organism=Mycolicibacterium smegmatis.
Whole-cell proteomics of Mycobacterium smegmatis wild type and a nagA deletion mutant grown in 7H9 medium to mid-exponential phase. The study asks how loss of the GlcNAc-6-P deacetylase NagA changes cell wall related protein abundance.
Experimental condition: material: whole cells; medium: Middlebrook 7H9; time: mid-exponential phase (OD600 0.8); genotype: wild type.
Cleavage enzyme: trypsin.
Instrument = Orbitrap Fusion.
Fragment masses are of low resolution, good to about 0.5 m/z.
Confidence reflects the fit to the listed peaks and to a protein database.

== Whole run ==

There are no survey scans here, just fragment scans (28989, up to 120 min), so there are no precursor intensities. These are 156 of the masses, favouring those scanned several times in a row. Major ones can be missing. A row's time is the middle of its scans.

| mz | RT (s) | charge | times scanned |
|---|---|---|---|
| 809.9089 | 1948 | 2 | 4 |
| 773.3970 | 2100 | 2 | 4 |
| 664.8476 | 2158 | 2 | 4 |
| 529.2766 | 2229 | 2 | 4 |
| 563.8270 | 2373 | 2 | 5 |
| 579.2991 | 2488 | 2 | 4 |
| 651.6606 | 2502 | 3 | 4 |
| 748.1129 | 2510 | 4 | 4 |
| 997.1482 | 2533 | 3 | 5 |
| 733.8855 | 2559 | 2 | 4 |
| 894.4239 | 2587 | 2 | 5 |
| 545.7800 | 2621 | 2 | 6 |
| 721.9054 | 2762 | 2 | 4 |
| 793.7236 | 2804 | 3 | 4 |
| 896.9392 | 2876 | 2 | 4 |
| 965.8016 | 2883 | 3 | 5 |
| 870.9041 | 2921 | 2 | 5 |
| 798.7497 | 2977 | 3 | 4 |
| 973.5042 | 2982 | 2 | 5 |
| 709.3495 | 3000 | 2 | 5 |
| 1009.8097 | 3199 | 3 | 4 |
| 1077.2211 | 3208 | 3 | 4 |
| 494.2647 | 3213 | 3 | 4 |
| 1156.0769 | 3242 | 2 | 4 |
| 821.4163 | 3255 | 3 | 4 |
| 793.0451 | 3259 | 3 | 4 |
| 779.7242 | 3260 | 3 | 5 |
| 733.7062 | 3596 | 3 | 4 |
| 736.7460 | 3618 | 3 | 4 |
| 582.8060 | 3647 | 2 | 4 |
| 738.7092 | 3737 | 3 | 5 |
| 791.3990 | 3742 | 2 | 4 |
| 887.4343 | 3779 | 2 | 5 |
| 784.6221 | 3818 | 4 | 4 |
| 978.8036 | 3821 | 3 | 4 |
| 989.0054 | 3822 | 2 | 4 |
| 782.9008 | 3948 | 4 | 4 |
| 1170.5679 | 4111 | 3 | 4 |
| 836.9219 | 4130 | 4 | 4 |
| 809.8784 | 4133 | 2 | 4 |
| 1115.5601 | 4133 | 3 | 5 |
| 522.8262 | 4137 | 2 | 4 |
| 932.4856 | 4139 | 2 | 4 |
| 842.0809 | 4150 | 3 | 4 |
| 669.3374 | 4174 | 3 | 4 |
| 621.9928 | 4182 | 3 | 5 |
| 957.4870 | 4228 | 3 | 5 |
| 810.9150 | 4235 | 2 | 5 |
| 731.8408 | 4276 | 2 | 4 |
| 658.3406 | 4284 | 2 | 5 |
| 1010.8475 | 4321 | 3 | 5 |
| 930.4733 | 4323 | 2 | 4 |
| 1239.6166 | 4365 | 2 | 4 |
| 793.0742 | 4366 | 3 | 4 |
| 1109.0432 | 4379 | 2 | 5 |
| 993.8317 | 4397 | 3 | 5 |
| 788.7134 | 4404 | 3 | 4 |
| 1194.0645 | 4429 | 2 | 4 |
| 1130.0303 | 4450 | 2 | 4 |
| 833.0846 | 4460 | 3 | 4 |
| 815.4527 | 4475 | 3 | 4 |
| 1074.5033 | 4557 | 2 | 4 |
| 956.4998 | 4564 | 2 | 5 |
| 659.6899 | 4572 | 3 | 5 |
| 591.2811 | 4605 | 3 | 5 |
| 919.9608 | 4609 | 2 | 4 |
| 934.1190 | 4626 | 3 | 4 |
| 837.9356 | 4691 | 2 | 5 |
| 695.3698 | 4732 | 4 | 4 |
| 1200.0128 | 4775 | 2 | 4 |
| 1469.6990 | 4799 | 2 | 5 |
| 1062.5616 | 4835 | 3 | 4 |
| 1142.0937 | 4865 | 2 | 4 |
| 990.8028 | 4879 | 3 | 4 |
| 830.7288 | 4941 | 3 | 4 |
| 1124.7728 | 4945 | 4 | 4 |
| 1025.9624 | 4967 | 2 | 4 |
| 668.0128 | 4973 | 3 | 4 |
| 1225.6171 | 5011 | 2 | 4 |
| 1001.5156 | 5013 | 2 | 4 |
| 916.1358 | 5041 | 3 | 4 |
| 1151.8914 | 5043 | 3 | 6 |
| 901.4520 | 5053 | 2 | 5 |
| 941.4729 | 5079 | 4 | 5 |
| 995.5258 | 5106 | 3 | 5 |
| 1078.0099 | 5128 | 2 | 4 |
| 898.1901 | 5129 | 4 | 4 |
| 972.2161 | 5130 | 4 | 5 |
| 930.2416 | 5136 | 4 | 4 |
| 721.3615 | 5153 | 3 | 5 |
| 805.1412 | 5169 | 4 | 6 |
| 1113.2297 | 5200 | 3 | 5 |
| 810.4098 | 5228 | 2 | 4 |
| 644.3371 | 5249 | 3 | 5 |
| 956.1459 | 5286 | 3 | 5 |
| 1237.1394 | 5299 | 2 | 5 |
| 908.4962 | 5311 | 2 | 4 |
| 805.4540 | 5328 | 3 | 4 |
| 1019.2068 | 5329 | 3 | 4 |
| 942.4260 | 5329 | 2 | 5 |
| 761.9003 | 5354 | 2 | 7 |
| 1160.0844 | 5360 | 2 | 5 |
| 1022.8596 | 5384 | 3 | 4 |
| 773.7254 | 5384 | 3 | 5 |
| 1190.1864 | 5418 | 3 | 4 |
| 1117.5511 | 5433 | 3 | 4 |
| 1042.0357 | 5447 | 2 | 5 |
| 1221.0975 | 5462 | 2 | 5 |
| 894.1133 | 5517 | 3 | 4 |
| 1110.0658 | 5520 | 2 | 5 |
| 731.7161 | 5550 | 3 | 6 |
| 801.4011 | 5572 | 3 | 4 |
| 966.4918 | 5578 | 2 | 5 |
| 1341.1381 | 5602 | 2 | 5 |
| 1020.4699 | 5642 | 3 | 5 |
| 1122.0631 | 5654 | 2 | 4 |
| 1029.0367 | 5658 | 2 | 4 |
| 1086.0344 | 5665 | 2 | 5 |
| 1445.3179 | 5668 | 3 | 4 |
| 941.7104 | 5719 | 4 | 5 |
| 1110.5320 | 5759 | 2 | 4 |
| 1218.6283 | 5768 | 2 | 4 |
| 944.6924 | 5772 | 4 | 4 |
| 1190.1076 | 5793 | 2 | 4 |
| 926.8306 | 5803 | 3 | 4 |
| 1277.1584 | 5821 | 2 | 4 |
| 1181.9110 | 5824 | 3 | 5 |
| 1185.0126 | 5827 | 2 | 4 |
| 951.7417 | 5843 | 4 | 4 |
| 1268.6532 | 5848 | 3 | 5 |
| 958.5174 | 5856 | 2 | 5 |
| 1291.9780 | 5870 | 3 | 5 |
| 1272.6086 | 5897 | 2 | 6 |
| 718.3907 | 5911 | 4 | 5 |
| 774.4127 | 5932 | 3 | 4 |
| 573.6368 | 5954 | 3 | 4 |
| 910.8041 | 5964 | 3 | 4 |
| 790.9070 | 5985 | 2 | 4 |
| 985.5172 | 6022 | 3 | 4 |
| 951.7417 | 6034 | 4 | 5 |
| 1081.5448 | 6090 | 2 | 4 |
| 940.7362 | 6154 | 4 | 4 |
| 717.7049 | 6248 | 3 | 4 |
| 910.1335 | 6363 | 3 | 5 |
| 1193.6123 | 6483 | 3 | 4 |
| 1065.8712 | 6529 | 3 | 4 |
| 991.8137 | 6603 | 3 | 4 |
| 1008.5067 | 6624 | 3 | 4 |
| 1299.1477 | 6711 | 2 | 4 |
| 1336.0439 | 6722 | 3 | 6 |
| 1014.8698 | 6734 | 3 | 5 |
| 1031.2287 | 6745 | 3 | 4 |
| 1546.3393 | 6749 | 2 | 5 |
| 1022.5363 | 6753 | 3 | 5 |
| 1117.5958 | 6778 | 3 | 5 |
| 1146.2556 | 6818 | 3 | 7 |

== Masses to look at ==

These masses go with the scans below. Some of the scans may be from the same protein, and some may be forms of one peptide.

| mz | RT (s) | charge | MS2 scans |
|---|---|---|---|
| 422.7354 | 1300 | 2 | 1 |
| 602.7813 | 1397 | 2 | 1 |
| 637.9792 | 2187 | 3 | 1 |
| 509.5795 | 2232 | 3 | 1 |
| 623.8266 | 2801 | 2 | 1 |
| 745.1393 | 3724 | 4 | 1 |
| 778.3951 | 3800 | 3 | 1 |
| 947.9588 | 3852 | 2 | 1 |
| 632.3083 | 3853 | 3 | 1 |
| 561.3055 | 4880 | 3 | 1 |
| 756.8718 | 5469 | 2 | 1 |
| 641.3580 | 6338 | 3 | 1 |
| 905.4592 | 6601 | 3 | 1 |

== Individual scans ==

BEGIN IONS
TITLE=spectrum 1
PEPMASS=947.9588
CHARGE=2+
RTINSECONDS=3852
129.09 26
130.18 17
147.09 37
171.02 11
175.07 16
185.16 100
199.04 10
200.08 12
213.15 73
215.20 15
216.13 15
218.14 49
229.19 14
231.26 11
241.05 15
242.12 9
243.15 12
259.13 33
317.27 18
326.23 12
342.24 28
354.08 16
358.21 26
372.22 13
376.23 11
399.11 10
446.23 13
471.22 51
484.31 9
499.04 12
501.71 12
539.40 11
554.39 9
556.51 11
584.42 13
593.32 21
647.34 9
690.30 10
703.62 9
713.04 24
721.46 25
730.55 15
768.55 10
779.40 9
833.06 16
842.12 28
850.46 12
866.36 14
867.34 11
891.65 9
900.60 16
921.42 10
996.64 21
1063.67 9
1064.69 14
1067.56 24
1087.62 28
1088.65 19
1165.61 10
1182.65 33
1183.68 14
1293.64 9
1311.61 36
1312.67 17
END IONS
Peptide candidates:
#1 LVEELEDAC[Carbamidomethyl]DKFEVAK 99%
From: Acyl-acyl-carrier protein desaturase DesA1 (des, I7FL78)
Ion assignments: y1 at 147.09; y2 at 218.14; y3 at 317.27; y4 at 446.23; y5 at 593.32; y6 at 721.46; y8 at 996.64; y8++ at 499.04; y9 at 1067.56; y10 at 1182.65; y11 at 1311.61; y12++ at 713.04; y14++ at 842.12; y15++ at 891.65; b2 at 213.15; b3 at 342.24; b4 at 471.22; b5 at 584.42; y1-H2O at 129.09; y2-H2O at 200.08; y11-H2O at 1293.64; a2 at 185.16; y10 13C at 1183.68; y11 13C at 1312.67

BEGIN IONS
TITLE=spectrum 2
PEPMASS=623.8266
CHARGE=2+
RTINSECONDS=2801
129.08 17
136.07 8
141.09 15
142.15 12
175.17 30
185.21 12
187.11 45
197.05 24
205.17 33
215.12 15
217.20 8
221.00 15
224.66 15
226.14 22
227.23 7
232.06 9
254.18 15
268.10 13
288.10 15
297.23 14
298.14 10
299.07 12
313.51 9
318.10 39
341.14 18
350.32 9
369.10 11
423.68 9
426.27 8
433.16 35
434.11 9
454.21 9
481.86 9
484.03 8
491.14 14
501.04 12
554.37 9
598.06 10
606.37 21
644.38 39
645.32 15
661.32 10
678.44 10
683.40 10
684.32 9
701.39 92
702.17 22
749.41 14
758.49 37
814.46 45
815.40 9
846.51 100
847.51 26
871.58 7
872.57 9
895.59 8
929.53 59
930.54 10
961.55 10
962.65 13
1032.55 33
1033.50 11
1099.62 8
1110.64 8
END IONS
Peptide candidates:
#1 ITADPASMSVVR 99%
From: Phosphoglycerate mutase family protein (MSMEG_4193, A0QZY4)
Ion assignments: y1 at 175.17; y6 at 678.44; y7 at 749.41; y8 at 846.51; y9 at 961.55; y10 at 1032.55; b2 at 215.12; y6-NH3 at 661.32; b2-H2O at 197.05; b3-H2O at 268.10; a2 at 187.11; y8 13C at 847.51; y10 13C at 1033.50

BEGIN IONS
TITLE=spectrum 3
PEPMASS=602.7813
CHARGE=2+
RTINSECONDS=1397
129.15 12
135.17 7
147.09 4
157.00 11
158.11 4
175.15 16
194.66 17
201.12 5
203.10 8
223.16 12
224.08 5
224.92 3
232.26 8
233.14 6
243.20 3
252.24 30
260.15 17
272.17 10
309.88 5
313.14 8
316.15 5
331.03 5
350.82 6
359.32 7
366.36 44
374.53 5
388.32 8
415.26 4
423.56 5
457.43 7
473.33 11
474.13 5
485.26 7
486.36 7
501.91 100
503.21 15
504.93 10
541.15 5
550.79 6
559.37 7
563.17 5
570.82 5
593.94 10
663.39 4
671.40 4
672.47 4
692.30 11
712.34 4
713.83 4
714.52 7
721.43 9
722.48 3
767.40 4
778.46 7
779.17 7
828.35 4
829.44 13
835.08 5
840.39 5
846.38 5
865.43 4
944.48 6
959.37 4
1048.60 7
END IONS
Peptide candidates:
#1 SDGVDLDDRGR 99%
From: Phosphoglycerate mutase family protein (MSMEG_4193, A0QZY4)
Ion assignments: y3 at 388.32; y4 at 503.21; y6++ at 366.36; y7 at 846.38; y8++ at 473.33; y9++ at 501.91; b2 at 203.10; b3 at 260.15; b4 at 359.32; y4-H2O at 485.26; y4-NH3 at 486.36; y7-H2O at 828.35; y7-NH3 at 829.44; y1 or a2 at 175.15; parent-H2O++ at 593.94

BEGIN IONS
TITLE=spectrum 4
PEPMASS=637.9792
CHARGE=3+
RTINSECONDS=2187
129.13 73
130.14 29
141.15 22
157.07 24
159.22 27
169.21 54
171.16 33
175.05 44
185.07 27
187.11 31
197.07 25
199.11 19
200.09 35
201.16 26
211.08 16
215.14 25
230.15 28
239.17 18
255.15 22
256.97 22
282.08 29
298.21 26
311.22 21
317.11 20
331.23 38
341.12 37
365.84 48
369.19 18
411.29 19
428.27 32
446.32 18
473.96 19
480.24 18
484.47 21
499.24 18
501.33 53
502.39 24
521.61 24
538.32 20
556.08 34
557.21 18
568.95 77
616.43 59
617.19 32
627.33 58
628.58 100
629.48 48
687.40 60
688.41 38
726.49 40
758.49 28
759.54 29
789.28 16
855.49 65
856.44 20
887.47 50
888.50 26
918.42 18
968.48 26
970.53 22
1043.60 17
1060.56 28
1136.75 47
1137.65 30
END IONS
Peptide candidates:
#1 ESTQAAGMPAIEVSAQHGK 90%
From: O-methyltransferase (MSMEI_0217, I7FCR3)
Ion assignments: y3 at 341.12; y3++ at 171.16; y6 at 627.33; y7 at 726.49; y8 at 855.49; y9 at 968.48; y11 at 1136.75; y11++ at 568.95; b4 at 446.32; y1-H2O at 129.13; b2-H2O at 199.11; b5-H2O at 499.24; y8 13C at 856.44; y11 13C at 1137.65

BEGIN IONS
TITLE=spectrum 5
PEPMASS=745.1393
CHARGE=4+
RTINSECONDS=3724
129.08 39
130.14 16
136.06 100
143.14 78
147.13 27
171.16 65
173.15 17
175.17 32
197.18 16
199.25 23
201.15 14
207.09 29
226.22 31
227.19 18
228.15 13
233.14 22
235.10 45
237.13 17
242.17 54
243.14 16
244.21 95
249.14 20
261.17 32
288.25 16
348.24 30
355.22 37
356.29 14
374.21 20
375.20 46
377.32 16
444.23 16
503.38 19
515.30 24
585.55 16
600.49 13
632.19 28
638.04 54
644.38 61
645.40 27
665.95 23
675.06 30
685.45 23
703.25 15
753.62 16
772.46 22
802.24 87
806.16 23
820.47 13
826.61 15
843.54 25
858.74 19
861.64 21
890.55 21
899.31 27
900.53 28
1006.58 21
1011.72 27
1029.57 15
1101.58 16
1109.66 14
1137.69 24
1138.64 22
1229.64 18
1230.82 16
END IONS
Peptide candidates:
#1 YTELRPFVMHINHTGPQLSAGLAAEPK 99%
From: Phosphoglycerate mutase family protein (MSMEG_4193, A0QZY4)
Ion assignments: y1 at 147.13; y2 at 244.21; y4 at 444.23; y5 at 515.30; y7 at 685.45; y9 at 843.54; b8 at 1006.58; b9 at 1137.69; b10++ at 638.04; b16+++ at 632.19; b17++ at 1011.72; b17+++ at 675.06; y1-H2O at 129.08; y2-H2O at 226.22; b14-H2O++ at 861.64; a2 at 237.13; b15++ or y25-H2O+++ at 899.31; y21++ or a9 at 1109.66; imm. Y at 136.06

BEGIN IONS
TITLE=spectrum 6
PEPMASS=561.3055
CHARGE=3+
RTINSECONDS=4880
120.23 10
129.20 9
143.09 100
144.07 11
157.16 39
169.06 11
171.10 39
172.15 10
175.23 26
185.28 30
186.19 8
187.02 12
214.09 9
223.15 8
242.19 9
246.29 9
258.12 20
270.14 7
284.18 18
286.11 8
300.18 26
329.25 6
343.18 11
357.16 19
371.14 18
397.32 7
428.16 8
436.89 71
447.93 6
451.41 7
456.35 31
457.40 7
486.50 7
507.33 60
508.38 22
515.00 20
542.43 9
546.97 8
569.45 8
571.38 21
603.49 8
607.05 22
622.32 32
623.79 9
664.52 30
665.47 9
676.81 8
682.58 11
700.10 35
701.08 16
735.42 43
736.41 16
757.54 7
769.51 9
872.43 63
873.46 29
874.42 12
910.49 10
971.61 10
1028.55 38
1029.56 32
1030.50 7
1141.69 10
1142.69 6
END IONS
Peptide candidates:
#1 AVLADALGVHLDGFQR 99%
From: Phosphoglycerate mutase family protein (MSMEG_4193, A0QZY4)
Ion assignments: y1 at 175.23; y4 at 507.33; y5 at 622.32; y6 at 735.42; y7 at 872.43; y7++ at 436.89; y8 at 971.61; y8++ at 486.50; y9 at 1028.55; y9++ at 515.00; y10 at 1141.69; y10++ at 571.38; y11++ at 607.05; y12++ at 664.52; y13++ at 700.10; b2 at 171.10; b3 at 284.18; y1-H2O at 157.16; y2-NH3 at 286.11; a2 at 143.09; imm. F at 120.23; y4 13C at 508.38; y6 13C at 736.41; y7 13C at 873.46; y10 13C at 1142.69

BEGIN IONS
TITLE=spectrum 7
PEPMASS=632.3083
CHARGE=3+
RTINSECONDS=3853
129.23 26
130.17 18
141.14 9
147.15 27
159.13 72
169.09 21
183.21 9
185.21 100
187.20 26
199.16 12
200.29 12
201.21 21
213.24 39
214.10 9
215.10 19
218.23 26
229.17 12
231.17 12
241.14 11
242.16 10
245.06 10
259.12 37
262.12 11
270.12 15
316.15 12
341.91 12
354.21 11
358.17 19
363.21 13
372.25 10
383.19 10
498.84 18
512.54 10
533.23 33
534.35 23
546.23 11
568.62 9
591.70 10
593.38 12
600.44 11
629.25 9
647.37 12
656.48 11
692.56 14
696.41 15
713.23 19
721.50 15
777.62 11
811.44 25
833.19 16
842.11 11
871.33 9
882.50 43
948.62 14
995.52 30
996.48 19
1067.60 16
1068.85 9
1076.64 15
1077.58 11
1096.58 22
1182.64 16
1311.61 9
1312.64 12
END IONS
Same neutral mass as scan 1, in a different charge state and at about the same time. Recurring here: scan 1's y5, y6, y8++, y9, y10, y11, y12++ and y14++.
Peptide candidates:
#1 LVEELEDAC[Carbamidomethyl]DKFEVAK 99%
From: Acyl-acyl-carrier protein desaturase DesA1 (des, I7FL78)
Ion assignments: y1 at 147.15; y2 at 218.23; y3++ at 159.13; y5 at 593.38; y6 at 721.50; y8++ at 498.84; y9 at 1067.60; y10 at 1182.64; y10++ at 591.70; y11 at 1311.61; y11++ at 656.48; y12++ at 713.23; y13++ at 777.62; y14++ at 842.11; b2 at 213.24; y2-NH3 at 201.21; y11-H2O++ at 647.37; y15-H2O++ at 882.50; a2 at 185.21

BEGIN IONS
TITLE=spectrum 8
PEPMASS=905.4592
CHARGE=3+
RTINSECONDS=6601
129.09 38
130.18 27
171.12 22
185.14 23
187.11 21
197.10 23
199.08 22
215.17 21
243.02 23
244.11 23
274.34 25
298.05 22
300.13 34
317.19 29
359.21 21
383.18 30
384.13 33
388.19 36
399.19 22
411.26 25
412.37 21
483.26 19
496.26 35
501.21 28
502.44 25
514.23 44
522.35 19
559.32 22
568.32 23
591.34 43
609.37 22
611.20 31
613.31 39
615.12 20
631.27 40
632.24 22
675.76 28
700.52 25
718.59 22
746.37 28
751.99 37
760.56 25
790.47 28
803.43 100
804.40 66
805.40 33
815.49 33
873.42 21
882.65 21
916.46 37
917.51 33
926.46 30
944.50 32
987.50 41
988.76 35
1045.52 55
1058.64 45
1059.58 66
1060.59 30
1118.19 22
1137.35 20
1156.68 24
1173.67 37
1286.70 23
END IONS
Peptide candidates:
#1 AEPSDVDVLFNQLLQTEDQALAAAR 99%
From: O-methyltransferase (MSMEI_0217, I7FCR3)
Ion assignments: y3 at 317.19; y4 at 388.19; y5 at 501.21; y8 at 815.49; y9 at 944.50; y10 at 1045.52; y11 at 1173.67; y12 at 1286.70; y19++ at 1058.64; b3 at 298.05; b9 at 926.46; y7 or y13++ at 700.52; y21-H2O++ or y11-NH3 at 1156.68

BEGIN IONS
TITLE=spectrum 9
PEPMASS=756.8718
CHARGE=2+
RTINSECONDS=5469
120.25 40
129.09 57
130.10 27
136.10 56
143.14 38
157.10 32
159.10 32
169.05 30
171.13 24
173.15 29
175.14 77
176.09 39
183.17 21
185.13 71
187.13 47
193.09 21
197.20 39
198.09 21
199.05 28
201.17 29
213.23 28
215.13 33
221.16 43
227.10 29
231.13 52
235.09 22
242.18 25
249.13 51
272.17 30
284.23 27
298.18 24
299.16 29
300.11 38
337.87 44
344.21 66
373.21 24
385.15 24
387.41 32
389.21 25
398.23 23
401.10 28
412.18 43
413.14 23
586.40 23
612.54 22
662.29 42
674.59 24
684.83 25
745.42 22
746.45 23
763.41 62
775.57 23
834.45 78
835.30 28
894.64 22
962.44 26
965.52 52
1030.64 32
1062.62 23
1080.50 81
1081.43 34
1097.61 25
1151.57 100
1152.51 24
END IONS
Peptide candidates:
#1 FTLADMATGLETSR 99%
From: Acyl-CoA dehydrogenase (fadE9, I7G5S1)
Ion assignments: y1 at 175.14; y6 at 662.29; y7 at 763.41; y8 at 834.45; y9 at 965.52; y10 at 1080.50; y11 at 1151.57; b2 at 249.13; y1-H2O at 157.10; y7-H2O at 745.42; y7-NH3 at 746.45; b2-H2O at 231.13; b3-H2O at 344.21; a2 at 221.16; y8 13C at 835.30; y10 13C at 1081.43; y11 13C at 1152.51

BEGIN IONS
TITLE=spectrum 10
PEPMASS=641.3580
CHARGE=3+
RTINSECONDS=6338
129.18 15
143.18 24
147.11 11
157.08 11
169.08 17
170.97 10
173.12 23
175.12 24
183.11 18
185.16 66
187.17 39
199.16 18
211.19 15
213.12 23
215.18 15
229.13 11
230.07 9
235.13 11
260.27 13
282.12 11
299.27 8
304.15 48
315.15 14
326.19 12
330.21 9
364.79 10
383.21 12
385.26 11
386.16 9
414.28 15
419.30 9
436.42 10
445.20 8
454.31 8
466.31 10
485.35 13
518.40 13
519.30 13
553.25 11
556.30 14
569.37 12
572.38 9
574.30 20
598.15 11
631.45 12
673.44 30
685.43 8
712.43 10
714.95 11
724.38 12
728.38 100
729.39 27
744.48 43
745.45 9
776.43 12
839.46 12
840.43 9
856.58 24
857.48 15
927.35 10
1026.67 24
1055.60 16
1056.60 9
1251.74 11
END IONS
Peptide candidates:
#1 TIDPLATALGLQPIVDER 99%
From: Phosphoglycerate mutase family protein (MSMEG_4193, A0QZY4)
Ion assignments: y1 at 175.12; y2 at 304.15; y3 at 419.30; y4 at 518.40; y5 at 631.45; y6 at 728.38; y6++ at 364.79; y7 at 856.58; y8++ at 485.35; y9 at 1026.67; b2 at 215.18; b3 at 330.21; b7 at 712.43; b12++ at 598.15; y1-H2O at 157.08; y7-NH3 at 839.46; a2 at 187.17; y6 13C at 729.39; y7-NH3 13C at 840.43; y7 13C at 857.48

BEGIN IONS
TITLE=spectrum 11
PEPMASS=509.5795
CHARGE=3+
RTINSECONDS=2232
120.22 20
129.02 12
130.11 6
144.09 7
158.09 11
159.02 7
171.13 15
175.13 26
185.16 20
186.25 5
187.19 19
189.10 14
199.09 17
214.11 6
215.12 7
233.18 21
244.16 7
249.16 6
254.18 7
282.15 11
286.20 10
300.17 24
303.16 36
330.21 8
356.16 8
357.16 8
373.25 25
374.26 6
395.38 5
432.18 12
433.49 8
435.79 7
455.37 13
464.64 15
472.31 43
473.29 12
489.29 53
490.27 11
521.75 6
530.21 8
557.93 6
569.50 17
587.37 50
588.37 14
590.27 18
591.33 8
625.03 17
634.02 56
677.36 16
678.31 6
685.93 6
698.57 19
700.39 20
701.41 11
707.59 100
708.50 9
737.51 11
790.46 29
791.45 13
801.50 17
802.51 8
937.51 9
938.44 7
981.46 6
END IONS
Peptide candidates:
#1 IFEREDFTGEGAR 99%
From: Acyl-acyl-carrier protein desaturase DesA1 (des, I7FL78)
Ion assignments: y1 at 175.13; y3 at 303.16; y4 at 432.18; y5 at 489.29; y6 at 590.27; y7 at 737.51; y9 at 981.46; y10++ at 569.50; y11++ at 634.02; y12++ at 707.59; b6 at 790.46; b7 at 937.51; y1-NH3 at 158.09; y3-NH3 at 286.20; a2 at 233.18; y12+++ or y5-NH3 at 472.31; imm. F at 120.22; y5 13C at 490.27; y6 13C at 591.33; b6 13C at 791.45

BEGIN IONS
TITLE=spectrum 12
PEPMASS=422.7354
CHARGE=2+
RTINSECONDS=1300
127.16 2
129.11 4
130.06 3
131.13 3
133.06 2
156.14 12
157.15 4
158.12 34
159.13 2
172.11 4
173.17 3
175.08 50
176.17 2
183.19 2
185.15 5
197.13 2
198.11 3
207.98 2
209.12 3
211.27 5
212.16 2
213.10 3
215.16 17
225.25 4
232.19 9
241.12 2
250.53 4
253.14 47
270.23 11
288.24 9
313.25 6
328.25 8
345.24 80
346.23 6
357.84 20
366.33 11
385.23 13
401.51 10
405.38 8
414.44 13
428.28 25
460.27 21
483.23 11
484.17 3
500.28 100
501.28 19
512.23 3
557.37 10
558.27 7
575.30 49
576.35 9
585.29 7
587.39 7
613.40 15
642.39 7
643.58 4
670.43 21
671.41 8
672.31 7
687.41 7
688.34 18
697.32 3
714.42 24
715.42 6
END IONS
Peptide candidates:
#1 LRDDLGR 99%
From: Acyl-acyl-carrier protein desaturase DesA1 (des, I7FL78)
Ion assignments: y1 at 175.08; y2 at 232.19; y3 at 345.24; y4 at 460.27; y5 at 575.30; y5++ at 288.24; y6++ at 366.33; b2 at 270.23; b3 at 385.23; b4 at 500.28; b5 at 613.40; b6 at 670.43; y1-NH3 at 158.12; y2-NH3 at 215.16; y3-NH3 at 328.25; b2-NH3 at 253.14; b4-NH3 at 483.23; a6 at 642.39; b4-NH3 13C at 484.17; b4 13C at 501.28; y5 13C at 576.35; b6 13C at 671.41

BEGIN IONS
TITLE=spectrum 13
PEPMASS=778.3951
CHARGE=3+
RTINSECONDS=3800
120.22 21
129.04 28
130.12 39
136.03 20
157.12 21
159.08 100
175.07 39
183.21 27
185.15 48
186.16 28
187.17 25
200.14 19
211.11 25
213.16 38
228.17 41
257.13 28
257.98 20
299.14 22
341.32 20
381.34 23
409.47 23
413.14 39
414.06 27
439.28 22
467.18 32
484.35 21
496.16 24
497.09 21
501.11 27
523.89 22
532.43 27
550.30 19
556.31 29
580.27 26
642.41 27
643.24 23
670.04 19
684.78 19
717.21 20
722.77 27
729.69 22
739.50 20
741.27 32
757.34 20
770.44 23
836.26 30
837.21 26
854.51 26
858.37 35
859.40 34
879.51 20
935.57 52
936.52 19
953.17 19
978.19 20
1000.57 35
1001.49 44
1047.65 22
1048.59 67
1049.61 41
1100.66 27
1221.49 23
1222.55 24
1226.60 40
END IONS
Peptide candidates:
#1 ALAAEHGADVLWVAC[Carbamidomethyl]THGDVIK 90%
From: Phosphoglycerate mutase family protein (MSMEG_4193, A0QZY4)
Ion assignments: y9 at 1000.57; y10++ at 550.30; y12+++ at 467.18; y18+++ at 670.04; y20+++ at 717.21; b2 at 185.15; b10 at 935.57; b11 at 1048.59; y3-H2O at 341.32; a2 at 157.12; a3 at 228.17; imm. W at 159.08; b10 13C at 936.52; b11 13C at 1049.61

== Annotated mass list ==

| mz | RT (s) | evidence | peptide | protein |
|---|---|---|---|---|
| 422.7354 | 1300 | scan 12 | LRDDLGR | des |
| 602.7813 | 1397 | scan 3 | SDGVDLDDRGR | Phosphoglycerate mutase family protein (A0QZY4) |
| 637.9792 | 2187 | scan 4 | ESTQAAGMPAIEVSAQHGK | O-methyltransferase (I7FCR3) |
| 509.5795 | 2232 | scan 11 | IFEREDFTGEGAR | des |
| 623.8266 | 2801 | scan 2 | ITADPASMSVVR | Phosphoglycerate mutase family protein (A0QZY4) |
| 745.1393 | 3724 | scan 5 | YTELRPFVMHINHTGPQLSAGLAAEPK | Phosphoglycerate mutase family protein (A0QZY4) |
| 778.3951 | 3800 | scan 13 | ALAAEHGADVLWVAC[Carbamidomethyl]THGDVIK | Phosphoglycerate mutase family protein (A0QZY4) |
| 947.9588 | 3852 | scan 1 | LVEELEDAC[Carbamidomethyl]DKFEVAK | des |
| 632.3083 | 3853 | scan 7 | LVEELEDAC[Carbamidomethyl]DKFEVAK | des |
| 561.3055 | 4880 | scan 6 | AVLADALGVHLDGFQR | Phosphoglycerate mutase family protein (A0QZY4) |
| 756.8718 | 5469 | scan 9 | FTLADMATGLETSR | fadE9 |
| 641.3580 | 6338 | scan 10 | TIDPLATALGLQPIVDER | Phosphoglycerate mutase family protein (A0QZY4) |
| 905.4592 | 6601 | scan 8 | AEPSDVDVLFNQLLQTEDQALAAAR | O-methyltransferase (I7FCR3) |

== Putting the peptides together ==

- Scans 1, 7, 11 and 12: 3 peptides of Acyl-acyl-carrier protein desaturase DesA1 (des, I7FL78). These scans cover residues 273-308 of its 334 residues.
- Scans 2, 3, 5, 6, 10 and 13: 6 peptides of Phosphoglycerate mutase family protein (MSMEG_4193, A0QZY4). These scans cover residues 23-33, 62-79 and 137-213 of its 223 residues.
- Scans 4 and 8: 2 peptides of O-methyltransferase (MSMEI_0217, I7FCR3). These scans cover residues 2-45 of its 218 residues.